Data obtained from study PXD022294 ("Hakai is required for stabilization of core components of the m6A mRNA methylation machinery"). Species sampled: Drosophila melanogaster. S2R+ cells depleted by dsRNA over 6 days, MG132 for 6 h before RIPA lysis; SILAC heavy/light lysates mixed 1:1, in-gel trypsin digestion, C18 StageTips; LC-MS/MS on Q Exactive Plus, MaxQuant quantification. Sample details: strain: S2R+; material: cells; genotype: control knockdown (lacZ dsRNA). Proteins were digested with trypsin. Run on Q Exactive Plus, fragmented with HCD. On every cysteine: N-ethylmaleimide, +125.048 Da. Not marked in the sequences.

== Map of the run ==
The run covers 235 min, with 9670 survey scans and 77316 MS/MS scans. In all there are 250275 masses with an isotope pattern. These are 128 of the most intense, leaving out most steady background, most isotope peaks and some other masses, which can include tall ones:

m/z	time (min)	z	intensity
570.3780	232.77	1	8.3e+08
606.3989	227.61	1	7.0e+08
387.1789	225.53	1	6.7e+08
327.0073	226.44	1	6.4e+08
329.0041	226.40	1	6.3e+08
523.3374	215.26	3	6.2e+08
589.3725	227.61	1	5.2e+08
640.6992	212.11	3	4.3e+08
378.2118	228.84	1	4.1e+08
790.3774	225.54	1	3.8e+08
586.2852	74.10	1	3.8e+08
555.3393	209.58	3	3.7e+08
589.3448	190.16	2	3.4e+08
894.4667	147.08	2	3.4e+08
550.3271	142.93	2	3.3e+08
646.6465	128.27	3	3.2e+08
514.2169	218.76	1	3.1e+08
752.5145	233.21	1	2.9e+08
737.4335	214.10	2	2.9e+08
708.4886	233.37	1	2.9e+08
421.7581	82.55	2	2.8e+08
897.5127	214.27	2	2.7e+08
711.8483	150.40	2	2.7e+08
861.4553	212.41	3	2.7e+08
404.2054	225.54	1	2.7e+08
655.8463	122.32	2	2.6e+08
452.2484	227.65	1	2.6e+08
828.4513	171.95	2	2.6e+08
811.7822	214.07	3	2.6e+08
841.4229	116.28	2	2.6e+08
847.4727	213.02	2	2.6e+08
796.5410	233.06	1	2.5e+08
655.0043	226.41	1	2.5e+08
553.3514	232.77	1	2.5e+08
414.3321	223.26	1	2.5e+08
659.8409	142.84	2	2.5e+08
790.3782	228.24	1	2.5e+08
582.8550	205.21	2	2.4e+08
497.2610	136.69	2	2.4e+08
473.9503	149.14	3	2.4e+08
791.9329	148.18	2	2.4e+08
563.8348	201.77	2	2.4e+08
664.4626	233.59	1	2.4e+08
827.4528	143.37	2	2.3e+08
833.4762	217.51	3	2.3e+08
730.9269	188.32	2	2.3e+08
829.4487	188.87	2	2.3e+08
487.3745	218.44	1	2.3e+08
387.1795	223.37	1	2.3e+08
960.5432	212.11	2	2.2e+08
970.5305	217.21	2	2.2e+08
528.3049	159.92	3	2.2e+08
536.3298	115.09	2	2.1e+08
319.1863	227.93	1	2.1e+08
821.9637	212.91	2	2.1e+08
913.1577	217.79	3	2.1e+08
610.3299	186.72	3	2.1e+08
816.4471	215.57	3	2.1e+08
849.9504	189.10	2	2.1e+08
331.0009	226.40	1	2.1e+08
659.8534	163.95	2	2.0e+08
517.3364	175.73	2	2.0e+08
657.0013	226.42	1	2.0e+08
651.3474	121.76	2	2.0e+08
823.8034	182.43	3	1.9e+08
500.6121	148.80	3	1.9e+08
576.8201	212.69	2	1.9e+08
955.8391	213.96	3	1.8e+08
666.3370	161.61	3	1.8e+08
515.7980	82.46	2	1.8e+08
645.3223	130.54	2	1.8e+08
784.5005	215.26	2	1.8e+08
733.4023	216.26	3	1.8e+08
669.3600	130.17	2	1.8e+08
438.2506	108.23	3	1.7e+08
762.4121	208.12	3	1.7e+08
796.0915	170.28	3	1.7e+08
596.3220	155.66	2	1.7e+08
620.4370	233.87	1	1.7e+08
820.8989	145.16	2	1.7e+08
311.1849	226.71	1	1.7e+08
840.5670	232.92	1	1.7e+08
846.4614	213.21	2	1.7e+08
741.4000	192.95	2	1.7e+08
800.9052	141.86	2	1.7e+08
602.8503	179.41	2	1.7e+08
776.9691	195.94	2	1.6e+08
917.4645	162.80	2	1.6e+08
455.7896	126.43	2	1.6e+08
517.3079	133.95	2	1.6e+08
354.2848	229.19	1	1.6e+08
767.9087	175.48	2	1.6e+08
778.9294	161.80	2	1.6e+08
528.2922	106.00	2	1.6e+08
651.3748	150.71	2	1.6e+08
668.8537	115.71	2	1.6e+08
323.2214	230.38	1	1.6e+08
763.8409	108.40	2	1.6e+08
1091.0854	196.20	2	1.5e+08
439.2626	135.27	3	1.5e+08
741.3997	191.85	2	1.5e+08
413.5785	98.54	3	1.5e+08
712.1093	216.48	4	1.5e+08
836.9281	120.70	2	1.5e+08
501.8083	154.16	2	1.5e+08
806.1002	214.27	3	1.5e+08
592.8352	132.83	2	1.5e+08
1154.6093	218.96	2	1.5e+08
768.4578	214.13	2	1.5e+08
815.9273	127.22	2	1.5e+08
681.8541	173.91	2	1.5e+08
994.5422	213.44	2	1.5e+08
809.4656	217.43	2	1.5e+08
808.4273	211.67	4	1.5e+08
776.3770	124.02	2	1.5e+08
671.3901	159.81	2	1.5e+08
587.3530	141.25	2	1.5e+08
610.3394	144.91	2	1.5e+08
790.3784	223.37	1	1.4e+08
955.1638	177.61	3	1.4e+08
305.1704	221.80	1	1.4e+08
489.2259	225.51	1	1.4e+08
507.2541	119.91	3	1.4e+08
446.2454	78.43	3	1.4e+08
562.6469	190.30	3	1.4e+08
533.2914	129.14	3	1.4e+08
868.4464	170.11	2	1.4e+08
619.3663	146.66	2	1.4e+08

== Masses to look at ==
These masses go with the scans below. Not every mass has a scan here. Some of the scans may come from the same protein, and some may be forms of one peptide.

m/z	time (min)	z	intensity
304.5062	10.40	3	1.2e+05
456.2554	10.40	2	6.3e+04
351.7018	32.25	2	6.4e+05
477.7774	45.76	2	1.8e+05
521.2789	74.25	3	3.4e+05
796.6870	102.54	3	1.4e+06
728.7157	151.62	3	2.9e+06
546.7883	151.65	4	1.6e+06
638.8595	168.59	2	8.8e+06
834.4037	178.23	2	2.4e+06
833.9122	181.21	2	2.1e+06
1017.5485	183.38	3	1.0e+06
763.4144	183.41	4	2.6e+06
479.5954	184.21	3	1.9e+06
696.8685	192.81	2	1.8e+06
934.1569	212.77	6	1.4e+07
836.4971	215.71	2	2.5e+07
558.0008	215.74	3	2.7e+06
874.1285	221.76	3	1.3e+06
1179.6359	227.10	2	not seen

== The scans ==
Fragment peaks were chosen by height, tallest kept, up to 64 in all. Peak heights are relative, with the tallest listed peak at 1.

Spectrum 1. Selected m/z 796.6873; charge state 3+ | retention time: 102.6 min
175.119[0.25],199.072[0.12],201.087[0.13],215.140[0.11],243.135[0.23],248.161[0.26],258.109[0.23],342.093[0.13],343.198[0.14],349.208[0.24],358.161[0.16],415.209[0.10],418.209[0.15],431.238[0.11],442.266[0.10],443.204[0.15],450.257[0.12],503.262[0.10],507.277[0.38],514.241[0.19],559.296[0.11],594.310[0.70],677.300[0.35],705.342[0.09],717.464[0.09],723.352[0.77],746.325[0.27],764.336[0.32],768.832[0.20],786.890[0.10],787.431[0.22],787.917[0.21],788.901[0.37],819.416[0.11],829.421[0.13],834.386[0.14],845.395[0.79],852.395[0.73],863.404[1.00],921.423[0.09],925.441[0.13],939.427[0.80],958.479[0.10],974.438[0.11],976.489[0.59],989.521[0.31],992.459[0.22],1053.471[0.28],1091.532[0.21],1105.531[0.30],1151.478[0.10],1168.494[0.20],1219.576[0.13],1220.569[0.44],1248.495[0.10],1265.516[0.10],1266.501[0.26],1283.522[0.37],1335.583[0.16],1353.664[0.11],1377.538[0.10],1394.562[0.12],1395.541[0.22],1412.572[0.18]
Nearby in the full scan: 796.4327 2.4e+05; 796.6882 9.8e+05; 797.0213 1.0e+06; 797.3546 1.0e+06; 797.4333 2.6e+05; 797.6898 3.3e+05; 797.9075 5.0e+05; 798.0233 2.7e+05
Potential peptides: {"FSAHAYSVLEDDNSEESGTTTK": "confident, 99%"}
Protein: Signal recognition particle subunit SRP68 (Srp68, Q9VSS2)
Peak identities: 215.140 (int. LE-CO) | 243.135 (int. LE) | 248.161 (y2+) | 349.208 (y3+) | 358.161 (int. LED) | 415.209 (a4+) | 443.204 (b4+) | 450.257 (y4+) | 507.277 (y5+) | 514.241 (b5+) | 594.310 (y6+) | 677.300 (b6+) | 705.342 (y7-H2O+) | 723.352 (y7+) | 746.325 (b7-H2O+) | 764.336 (b7+) | 768.832 (b14++) | 834.386 (y8-H2O+) | 845.395 (b8-H2O+) | 852.395 (y8+) | 863.404 (b8+) | 921.423 (y9-H2O+) | 939.427 (y9+) | 958.479 (b9-H2O+) | 976.489 (b9+) | 1053.471 (y10+) | 1105.531 (b10+) | 1151.478 (y11-NH3+) | 1168.494 (y11+) | 1220.569 (b11+) | 1265.516 (y12-H2O+) | 1266.501 (y12-NH3+) | 1283.522 (y12+) | 1335.583 (b12+) | 1394.562 (y13-H2O+) | 1395.541 (y13-NH3+) | 1412.572 (y13+)

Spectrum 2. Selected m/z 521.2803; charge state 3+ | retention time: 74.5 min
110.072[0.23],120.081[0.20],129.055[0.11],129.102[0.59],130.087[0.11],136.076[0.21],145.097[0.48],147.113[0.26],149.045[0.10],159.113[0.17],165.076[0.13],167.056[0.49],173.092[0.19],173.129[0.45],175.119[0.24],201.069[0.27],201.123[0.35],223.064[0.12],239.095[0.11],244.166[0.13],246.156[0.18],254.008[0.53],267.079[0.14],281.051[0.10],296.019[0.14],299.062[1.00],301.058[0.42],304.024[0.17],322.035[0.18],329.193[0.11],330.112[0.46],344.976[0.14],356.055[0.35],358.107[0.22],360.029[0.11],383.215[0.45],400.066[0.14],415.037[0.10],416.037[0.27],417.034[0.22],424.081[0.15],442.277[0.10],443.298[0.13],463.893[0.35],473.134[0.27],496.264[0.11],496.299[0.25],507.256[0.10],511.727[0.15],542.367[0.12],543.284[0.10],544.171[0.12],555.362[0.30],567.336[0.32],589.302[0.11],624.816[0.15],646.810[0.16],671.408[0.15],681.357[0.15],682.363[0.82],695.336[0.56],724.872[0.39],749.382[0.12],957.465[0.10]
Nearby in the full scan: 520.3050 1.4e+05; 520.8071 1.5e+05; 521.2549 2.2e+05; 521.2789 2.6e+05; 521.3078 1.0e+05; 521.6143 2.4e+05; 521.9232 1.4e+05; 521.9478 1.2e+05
Potential peptides: {"LSLYKEDQSLHTK": "confident, 99%"}
Protein: Signal recognition particle subunit SRP68 (Srp68, Q9VSS2)
Peak identities: 110.072 (imm. H) | 129.102 (y1-H2O+) | 130.087 (y1-NH3+) | 136.076 (imm. Y) | 147.113 (y1+) | 173.129 (a2+) | 201.123 (b2+) | 543.284 (y9++) | 624.816 (y10++) | 681.357 (y11++) | 724.872 (y12++) | 957.465 (y8+)

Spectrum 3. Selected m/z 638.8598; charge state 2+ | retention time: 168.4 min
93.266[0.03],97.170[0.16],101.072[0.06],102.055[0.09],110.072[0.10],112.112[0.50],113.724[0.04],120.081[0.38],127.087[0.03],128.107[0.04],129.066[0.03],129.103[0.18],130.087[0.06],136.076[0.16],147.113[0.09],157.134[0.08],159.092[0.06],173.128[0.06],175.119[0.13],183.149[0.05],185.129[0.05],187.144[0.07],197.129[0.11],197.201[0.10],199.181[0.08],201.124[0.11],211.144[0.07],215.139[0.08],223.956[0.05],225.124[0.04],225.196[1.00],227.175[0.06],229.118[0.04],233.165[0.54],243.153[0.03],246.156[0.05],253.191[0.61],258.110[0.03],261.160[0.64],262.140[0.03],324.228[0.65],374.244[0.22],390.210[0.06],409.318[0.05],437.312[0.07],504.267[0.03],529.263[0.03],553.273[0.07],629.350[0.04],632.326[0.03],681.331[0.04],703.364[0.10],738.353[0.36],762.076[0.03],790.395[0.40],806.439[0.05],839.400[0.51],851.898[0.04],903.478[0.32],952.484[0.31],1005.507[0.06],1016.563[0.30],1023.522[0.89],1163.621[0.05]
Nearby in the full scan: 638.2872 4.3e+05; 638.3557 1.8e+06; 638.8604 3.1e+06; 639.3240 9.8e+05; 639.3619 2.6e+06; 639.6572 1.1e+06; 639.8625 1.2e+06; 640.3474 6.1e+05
Potential peptides: {"LFLLSAQELDK": "confident, 99%"}
Protein: Signal recognition particle subunit SRP68 (Srp68, Q9VSS2)
Peak identities: 101.072 (imm. Q) | 102.055 (imm. E) | 120.081 (imm. F) | 129.103 (y1-H2O+) | 130.087 (y1-NH3+) | 147.113 (y1+) | 233.165 (a2+) | 261.160 (b2+) | 262.140 (y2+) | 374.244 (b3+) | 504.267 (y4+) | 632.326 (y5+) | 703.364 (y6+) | 790.395 (y7+) | 903.478 (y8+) | 1016.563 (y9+) | 1163.621 (y10+)

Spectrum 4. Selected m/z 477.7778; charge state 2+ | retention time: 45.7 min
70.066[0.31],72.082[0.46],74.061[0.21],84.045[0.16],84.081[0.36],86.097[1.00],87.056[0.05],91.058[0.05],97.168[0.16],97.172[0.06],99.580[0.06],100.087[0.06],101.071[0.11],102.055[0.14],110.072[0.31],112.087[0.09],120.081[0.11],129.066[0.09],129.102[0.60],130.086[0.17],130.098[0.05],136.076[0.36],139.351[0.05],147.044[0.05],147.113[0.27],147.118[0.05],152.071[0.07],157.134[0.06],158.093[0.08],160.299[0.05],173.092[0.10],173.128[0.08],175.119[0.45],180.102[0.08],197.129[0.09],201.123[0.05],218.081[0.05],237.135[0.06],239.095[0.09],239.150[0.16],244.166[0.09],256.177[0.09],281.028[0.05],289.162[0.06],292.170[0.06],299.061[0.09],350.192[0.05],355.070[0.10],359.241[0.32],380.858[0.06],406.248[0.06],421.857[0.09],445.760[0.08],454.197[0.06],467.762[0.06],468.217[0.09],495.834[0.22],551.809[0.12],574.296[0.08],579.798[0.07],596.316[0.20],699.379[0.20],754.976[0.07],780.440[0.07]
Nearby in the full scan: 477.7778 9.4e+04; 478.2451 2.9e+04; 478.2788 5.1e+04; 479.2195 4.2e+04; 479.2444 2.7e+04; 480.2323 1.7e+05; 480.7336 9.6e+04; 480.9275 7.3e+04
Potential peptides: {"VRPQDLAR": "possible, 55%"}
Protein: Signal recognition particle subunit SRP68 (Srp68, Q9VSS2), if the peptide is right
Peak identities: 70.066 (imm. P) | 72.082 (imm. V) | 84.045 (imm. Q-NH3) | 86.097 (imm. L/I) | 101.071 (imm. Q) | 112.087 (imm. R-NH3) | 158.093 (y1-NH3+) | 175.119 (y1+) | 239.150 (b2-NH3+) | 256.177 (b2+) | 350.192 (y6++) | 359.241 (y3+) | 596.316 (b5+) | 699.379 (y6+) | 780.440 (b7+)

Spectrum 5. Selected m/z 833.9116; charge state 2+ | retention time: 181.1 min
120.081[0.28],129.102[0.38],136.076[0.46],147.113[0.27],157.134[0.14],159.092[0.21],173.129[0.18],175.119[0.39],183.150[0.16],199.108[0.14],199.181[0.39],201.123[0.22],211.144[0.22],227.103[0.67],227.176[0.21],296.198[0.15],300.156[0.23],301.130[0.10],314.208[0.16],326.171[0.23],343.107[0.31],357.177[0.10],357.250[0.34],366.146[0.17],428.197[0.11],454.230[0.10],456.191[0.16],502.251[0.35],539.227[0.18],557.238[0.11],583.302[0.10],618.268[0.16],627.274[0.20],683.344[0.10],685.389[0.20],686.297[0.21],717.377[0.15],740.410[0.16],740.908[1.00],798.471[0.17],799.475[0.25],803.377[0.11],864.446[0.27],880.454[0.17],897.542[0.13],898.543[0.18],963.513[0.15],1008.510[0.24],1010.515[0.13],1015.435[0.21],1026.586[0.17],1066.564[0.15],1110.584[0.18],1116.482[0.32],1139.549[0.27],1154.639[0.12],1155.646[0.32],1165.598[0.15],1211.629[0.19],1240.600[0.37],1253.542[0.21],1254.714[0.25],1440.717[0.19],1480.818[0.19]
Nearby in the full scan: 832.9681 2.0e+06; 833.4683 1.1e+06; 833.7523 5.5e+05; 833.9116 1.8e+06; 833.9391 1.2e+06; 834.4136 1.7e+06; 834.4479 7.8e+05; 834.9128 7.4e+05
Potential peptides: {"CNLTFVFSKPEEK": "confident, 99%"}
Protein: Ubiquitin-ribosomal protein eS31 fusion protein (RpS27A, P15357)
Peak identities: 120.081 (imm. F) | 129.102 (y1-H2O+) | 147.113 (y1+) | 343.107 (b2+) | 428.197 (a3+) | 456.191 (b3+) | 502.251 (y4+) | 539.227 (b4-H2O+) | 557.238 (b4+) | 686.297 (b5-H2O+) | 717.377 (y6+) | 803.377 (b6+) | 864.446 (y7+) | 963.513 (y8+) | 1110.584 (y9+) | 1211.629 (y10+)
Looks chimeric with: LISLTMQDNSYLLR [z=2] - 175.119 (y1+) | 227.176 (b2+) | 314.208 (b3+) | 880.454 (y7+) | 1008.510 (y8+) | 1139.549 (y9+) | 1240.600 (y10+) | 1440.717 (y12+)

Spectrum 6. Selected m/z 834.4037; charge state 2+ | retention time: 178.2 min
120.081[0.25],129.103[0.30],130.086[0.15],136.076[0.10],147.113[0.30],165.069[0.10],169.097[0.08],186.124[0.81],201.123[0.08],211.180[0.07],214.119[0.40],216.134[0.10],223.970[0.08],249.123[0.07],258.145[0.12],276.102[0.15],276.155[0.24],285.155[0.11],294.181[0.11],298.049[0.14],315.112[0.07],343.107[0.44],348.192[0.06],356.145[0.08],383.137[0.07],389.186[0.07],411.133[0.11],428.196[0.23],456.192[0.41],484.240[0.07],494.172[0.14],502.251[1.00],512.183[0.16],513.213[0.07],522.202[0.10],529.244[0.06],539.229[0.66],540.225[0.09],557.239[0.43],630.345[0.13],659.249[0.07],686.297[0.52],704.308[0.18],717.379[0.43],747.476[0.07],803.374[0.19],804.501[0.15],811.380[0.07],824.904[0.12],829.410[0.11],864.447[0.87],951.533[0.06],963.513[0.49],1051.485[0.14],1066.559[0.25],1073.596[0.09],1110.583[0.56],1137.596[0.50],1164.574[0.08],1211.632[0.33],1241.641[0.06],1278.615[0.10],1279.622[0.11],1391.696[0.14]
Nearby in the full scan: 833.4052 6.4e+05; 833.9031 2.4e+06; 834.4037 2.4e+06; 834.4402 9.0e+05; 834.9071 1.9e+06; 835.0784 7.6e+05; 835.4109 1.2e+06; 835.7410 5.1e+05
Potential peptides: unidentified

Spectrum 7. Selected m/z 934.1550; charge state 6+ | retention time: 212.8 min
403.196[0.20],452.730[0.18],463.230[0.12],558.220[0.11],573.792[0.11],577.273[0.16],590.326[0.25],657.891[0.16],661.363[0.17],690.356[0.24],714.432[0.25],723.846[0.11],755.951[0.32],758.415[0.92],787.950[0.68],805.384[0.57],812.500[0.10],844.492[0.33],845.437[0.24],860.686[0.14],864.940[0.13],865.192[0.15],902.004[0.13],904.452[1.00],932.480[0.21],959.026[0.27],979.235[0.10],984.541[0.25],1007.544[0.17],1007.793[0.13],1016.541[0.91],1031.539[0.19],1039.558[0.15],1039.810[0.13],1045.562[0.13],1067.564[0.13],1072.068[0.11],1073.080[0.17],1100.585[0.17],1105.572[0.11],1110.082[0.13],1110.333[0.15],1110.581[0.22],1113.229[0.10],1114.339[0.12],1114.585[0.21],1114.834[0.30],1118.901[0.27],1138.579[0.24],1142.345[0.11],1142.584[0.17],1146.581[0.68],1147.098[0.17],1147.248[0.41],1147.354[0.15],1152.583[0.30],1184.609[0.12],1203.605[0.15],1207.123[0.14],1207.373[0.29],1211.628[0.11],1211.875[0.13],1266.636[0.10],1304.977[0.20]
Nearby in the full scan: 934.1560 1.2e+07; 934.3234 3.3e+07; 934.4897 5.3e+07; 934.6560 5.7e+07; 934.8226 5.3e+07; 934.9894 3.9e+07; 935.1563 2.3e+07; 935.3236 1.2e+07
Potential peptides: unassigned

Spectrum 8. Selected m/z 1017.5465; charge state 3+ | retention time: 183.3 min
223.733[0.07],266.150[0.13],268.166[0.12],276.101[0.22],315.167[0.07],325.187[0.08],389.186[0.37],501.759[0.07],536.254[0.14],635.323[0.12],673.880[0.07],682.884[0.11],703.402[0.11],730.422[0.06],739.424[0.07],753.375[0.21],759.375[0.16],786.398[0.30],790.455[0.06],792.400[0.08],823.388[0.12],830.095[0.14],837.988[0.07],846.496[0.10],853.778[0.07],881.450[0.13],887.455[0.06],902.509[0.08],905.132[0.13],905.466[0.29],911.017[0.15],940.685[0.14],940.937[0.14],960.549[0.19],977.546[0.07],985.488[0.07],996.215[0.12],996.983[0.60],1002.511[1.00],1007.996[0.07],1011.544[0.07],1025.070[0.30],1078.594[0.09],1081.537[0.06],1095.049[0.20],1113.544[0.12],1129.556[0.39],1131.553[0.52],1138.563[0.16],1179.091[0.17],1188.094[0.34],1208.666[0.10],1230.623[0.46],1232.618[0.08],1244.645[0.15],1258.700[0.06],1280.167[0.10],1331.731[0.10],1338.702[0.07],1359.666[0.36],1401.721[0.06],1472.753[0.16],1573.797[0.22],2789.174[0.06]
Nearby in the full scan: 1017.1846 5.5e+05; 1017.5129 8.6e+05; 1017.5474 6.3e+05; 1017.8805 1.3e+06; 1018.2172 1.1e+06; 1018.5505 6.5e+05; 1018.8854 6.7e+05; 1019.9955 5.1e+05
Potential peptides: {"M[+15.9949]QIFVKTLTGKTITLEVEPSDTIENVK": "confident, 99%"}
Protein: Ubiquitin-ribosomal protein eS31 fusion protein (RpS27A, P15357) (or a close relative)
Peak identities: 276.101 (b2+) | 325.187 (b3-CH4SO+) | 389.186 (b3+) | 501.759 (y9++) | 536.254 (b4+) | 635.323 (b5+) | 673.880 (b12-H2O++) | 682.884 (b12++) | 703.402 (y6+) | 730.422 (b13-H2O++) | 739.424 (b13++) | 846.496 (b15++) | 887.455 (y8-H2O+) | 902.509 (b16-NH3++) | 905.466 (y8+) | 911.017 (b16++) | 960.549 (b17++) | 977.546 (b8+) | 985.488 (y9-NH3+) | 996.215 (p-CH4SO+++) | 1002.511 (y9+) | 1011.544 (p-H2O+++) | 1025.070 (b18++) | 1078.594 (b9+) | 1113.544 (y10-H2O+) | 1131.553 (y10+) | 1208.666 (y22++) | 1230.623 (y11+) | 1331.731 (y24++) | 1359.666 (y12+) | 1472.753 (y13+) | 1573.797 (y14+)

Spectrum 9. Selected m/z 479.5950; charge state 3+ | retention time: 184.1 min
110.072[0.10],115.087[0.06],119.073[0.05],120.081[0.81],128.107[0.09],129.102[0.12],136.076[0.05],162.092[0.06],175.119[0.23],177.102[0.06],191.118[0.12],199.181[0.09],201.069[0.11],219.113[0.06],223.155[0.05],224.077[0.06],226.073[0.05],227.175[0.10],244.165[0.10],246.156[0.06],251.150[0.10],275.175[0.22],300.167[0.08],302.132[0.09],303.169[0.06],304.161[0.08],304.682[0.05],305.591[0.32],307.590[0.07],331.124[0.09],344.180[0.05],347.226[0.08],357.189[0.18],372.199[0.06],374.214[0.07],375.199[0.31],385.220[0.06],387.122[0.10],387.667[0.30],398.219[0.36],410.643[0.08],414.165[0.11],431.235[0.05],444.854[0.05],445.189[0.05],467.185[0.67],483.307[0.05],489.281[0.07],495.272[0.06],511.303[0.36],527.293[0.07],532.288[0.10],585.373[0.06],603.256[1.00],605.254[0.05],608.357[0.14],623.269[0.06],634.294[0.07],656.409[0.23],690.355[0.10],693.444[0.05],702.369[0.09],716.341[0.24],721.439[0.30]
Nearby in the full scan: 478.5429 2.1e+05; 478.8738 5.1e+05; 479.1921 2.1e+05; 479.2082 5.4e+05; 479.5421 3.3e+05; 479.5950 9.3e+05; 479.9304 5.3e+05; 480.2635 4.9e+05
Potential peptides: {"FIHIPLICAER": "confident, 99%"}
Protein: Signal recognition particle subunit SRP68 (Srp68, Q9VSS2)
Peak identities: 110.072 (imm. H) | 120.081 (imm. F) | 175.119 (y1+) | 199.181 (int. LI-CO) | 223.155 (int. IH-CO) | 227.175 (int. LI) | 251.150 (int. IH) | 302.132 (y4++) | 304.161 (y2+) | 304.682 (b5++) | 357.189 (y3-H2O+) | 375.199 (y3+) | 398.219 (b3+) | 483.307 (a4+) | 511.303 (b4+) | 603.256 (y4+) | 608.357 (b5+) | 693.444 (a6+) | 716.341 (y5+) | 721.439 (b6+)

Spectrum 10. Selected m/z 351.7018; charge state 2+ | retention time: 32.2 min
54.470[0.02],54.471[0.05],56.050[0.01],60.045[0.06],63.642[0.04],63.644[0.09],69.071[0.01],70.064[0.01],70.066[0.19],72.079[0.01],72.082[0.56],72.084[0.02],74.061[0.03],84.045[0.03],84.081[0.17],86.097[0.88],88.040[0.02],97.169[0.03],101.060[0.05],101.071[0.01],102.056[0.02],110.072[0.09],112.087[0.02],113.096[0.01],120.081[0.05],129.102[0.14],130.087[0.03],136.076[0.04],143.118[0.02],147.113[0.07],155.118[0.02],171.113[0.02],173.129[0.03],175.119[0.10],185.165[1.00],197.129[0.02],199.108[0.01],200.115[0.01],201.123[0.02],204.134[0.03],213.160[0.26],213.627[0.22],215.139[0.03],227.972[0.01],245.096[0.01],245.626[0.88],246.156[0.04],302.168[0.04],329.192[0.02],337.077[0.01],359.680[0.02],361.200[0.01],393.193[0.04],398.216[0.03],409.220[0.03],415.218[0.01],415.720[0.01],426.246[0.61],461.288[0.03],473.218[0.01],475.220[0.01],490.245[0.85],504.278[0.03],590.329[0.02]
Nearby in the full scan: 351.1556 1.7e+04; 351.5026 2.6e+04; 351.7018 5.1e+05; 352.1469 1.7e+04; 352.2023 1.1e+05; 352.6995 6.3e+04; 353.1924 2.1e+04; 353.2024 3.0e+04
Potential peptides: none found

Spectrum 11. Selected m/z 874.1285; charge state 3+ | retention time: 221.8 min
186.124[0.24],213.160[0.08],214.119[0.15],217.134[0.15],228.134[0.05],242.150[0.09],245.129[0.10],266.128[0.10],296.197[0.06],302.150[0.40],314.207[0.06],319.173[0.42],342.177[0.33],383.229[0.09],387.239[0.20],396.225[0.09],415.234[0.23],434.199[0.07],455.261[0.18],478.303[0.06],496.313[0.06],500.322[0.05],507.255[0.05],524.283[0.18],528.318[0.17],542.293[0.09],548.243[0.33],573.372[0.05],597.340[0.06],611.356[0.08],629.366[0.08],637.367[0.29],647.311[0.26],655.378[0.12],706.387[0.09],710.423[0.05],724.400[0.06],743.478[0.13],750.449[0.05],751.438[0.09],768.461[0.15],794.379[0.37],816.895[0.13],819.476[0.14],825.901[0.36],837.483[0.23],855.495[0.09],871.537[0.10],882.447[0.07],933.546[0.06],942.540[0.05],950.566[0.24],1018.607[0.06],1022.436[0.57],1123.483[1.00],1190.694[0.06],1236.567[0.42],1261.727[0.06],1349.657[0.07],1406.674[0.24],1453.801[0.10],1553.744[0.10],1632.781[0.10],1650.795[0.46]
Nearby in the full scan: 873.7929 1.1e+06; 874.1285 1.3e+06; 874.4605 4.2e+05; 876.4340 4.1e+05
Potential peptides: unassigned

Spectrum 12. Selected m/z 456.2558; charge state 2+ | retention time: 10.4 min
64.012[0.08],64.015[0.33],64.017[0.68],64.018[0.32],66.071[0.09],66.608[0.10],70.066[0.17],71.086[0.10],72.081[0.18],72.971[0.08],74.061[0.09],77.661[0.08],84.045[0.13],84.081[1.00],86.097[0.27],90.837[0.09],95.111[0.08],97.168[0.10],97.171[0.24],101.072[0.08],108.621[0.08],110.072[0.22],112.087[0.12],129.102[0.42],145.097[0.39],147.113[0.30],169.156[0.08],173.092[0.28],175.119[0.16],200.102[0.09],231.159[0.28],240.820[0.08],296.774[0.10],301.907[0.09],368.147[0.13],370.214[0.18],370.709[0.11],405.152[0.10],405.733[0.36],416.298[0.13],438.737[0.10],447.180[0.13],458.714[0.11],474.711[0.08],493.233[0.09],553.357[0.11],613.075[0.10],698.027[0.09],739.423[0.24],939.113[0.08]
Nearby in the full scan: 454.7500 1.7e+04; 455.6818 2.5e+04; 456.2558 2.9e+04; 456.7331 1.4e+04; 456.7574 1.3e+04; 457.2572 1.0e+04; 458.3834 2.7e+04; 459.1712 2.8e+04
Potential peptides: {"TAGEHLKR": "confident, 98%"}
Protein: Signal recognition particle subunit SRP68 (Srp68, Q9VSS2)
Peak identities: 74.061 (a1+) | 84.045 (imm. E-H2O) | 84.081 (imm. K-NH3) | 86.097 (imm. L/I) | 110.072 (imm. H) | 112.087 (imm. R-NH3) | 145.097 (a2+) | 173.092 (b2+) | 175.119 (y1+) | 370.214 (y6++) | 405.733 (y7++) | 416.298 (y3+) | 553.357 (y4+) | 739.423 (y6+)

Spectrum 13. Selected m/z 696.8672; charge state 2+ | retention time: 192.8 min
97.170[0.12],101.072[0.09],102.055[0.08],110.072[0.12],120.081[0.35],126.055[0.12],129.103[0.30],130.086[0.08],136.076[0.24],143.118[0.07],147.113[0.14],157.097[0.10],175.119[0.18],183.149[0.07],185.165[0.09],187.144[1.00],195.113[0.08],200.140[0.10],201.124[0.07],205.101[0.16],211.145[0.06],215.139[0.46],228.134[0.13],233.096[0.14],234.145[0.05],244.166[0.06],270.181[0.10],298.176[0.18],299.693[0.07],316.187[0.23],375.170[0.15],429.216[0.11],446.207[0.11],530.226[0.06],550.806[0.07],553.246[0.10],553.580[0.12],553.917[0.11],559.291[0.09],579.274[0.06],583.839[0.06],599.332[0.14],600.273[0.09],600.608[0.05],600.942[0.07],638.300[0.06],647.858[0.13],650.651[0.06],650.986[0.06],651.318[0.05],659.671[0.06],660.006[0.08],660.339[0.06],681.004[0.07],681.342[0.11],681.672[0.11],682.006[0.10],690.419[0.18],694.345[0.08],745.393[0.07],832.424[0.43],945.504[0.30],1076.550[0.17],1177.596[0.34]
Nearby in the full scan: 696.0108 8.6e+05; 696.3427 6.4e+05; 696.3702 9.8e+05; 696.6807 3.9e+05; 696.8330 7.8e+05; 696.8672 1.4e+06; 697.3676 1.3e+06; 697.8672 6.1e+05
Potential peptides: unassigned

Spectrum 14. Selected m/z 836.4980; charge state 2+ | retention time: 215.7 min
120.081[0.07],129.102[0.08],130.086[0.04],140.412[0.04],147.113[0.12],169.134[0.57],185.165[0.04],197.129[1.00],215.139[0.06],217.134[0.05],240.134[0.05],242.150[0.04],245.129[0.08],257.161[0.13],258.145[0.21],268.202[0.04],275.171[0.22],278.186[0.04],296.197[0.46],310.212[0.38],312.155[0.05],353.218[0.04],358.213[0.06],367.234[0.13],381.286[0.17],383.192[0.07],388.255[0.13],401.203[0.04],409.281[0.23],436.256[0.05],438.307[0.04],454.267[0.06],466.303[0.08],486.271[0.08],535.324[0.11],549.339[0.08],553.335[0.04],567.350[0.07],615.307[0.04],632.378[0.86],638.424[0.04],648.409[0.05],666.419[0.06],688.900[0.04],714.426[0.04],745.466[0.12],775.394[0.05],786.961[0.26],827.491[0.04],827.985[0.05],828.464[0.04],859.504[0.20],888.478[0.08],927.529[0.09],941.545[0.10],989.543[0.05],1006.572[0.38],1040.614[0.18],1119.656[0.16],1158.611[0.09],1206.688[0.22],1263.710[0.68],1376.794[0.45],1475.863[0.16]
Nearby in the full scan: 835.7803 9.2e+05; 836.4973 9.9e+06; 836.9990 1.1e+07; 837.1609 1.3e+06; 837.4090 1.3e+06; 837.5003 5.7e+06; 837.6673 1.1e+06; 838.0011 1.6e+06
Potential peptides: {"VPVLGSLFNLPFIQK": "confident, 99%"}
Protein: Uncharacterized protein, isoform B (anon-AE003501.1, Q59E43)
Peak identities: 120.081 (imm. F) | 129.102 (y1-H2O+) | 130.086 (y1-NH3+) | 147.113 (y1+) | 169.134 (a2+) | 197.129 (b2+) | 217.134 (int. PF-CO) | 242.150 (int. IQ) | 245.129 (int. PF) | 257.161 (y2-H2O+) | 258.145 (y2-NH3+) | 268.202 (a3+) | 275.171 (y2+) | 278.186 (b3-H2O+) | 296.197 (b3+) | 310.212 (int. PVL) | 358.213 (int. LPF) | 367.234 (int. PVLG) | 381.286 (a4+) | 388.255 (y3+) | 409.281 (b4+) | 438.307 (a5+) | 454.267 (int. PVLGS) | 466.303 (b5+) | 486.271 (int. PFIQ) | 535.324 (y4+) | 553.335 (b6+) | 567.350 (int. PVLGSL) | 632.378 (y5+) | 638.424 (a7+) | 648.409 (b7-H2O+) | 666.419 (b7+) | 688.900 (y12++) | 745.466 (y6+) | 786.961 (y14++) | 827.491 (p-H2O++) | 827.985 (p-NH3++) | 859.504 (y7+) | 927.529 (b9+) | 989.543 (y8-NH3+) | 1006.572 (y8+) | 1040.614 (b10+) | 1119.656 (y9+) | 1206.688 (y10+) | 1263.710 (y11+) | 1376.794 (y12+) | 1475.863 (y13+)

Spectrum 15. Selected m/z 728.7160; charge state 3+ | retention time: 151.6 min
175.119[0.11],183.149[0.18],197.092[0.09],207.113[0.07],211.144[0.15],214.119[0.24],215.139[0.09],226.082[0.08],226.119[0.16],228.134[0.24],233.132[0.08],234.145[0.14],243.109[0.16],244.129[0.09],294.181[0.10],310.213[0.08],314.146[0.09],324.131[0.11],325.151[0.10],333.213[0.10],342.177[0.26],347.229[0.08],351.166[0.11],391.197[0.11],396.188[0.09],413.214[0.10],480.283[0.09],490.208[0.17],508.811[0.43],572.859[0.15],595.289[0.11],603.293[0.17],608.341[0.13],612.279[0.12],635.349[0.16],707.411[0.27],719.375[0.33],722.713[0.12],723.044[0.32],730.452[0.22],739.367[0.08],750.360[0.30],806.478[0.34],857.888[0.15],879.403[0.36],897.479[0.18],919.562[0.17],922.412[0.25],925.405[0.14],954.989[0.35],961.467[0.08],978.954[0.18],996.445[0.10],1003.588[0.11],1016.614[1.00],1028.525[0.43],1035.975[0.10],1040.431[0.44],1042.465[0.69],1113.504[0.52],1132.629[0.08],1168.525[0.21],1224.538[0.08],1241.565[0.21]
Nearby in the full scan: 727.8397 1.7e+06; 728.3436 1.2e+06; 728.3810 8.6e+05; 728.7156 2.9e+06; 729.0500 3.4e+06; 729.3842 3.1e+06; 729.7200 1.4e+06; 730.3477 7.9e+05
Potential peptides: {"KFDGFSNEDKPLVVQFSVK": "confident, 99%"}
Protein: Calreticulin (Calr, P29413)
Peak identities: 183.149 (int. PL-CO) | 211.144 (int. PL) | 228.134 (int. VQ) | 244.129 (int. DK) | 310.213 (int. PLV) | 333.213 (y3+) | 391.197 (b3+) | 480.283 (y4+) | 508.811 (y9++) | 572.859 (y10++) | 595.289 (b5+) | 608.341 (y5+) | 707.411 (y6+) | 722.713 (p-H2O+++) | 723.044 (p-NH3+++) | 739.367 (b13++) | 806.478 (y7+) | 897.479 (y16++) | 919.562 (y8+) | 925.405 (b8+) | 954.989 (y17++) | 961.467 (b17-NH3++) | 1016.614 (y9+) | 1028.525 (y18++) | 1040.431 (b9+) | 1168.525 (b10+)
Looks chimeric with: VNQAYEFLCSR [z=2] - 175.119 (y1+) | 214.119 (b2+) | 342.177 (b3+) | 413.214 (b4+) | 490.208 (y3+) | 603.293 (y4+) | 750.360 (y5+) | 879.403 (y6+) | 1042.465 (y7+) | 1113.504 (y8+) | 1241.565 (y9+)

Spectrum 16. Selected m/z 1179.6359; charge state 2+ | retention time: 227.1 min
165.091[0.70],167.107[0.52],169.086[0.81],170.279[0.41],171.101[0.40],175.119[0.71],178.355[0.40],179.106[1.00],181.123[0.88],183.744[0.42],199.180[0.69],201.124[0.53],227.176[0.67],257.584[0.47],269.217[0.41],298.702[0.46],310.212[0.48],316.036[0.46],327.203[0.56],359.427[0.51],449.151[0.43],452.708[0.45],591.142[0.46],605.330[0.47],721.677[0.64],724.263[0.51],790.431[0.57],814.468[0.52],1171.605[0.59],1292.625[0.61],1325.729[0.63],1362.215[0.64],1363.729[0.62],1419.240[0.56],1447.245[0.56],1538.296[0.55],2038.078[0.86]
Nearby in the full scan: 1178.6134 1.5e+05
Potential peptides: no peptide assigned

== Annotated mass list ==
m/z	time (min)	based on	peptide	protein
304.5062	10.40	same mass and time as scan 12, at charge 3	TAGEHLKR	Srp68
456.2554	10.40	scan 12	TAGEHLKR	Srp68
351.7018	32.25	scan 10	unknown	-
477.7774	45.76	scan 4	VRPQDLAR (uncertain)	Srp68, if the peptide is right
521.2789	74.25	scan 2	LSLYKEDQSLHTK	Srp68
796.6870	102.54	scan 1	FSAHAYSVLEDDNSEESGTTTK	Srp68
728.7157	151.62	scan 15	KFDGFSNEDKPLVVQFSVK	Calr
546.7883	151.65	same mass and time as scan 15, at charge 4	KFDGFSNEDKPLVVQFSVK	Calr
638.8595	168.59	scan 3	LFLLSAQELDK	Srp68
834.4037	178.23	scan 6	unknown	-
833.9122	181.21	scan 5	CNLTFVFSKPEEK	RpS27A
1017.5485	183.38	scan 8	M[+15.9949]QIFVKTLTGKTITLEVEPSDTIENVK	RpS27A (or a close relative)
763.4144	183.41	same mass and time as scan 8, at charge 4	M[+15.9949]QIFVKTLTGKTITLEVEPSDTIENVK	RpS27A (or a close relative)
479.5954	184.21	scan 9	FIHIPLICAER	Srp68
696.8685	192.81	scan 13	unknown	-
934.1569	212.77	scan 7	unknown	-
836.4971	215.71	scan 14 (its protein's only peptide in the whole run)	VPVLGSLFNLPFIQK	Uncharacterized protein, isoform B (Q59E43) (rests on one peptide)
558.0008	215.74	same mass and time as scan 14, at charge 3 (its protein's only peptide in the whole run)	VPVLGSLFNLPFIQK	Uncharacterized protein, isoform B (Q59E43) (rests on one peptide)
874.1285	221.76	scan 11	unknown	-
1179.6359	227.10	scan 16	unknown	-

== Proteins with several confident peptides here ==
- Scans 1, 2, 3, 9 and 12: 5 peptides of Signal recognition particle subunit SRP68 (Srp68, Q9VSS2). These scans cover residues 98-108, 181-188, 284-294, 496-517 and 529-541 of its 604 residues. Scan 4 may belong here too.
- Scans 5 and 8: 2 peptides of Ubiquitin-ribosomal protein eS31 fusion protein (RpS27A, P15357). These scans cover residues 1-27 and 144-156 of its 156 residues. 1 of the peptides could also come from a close relative.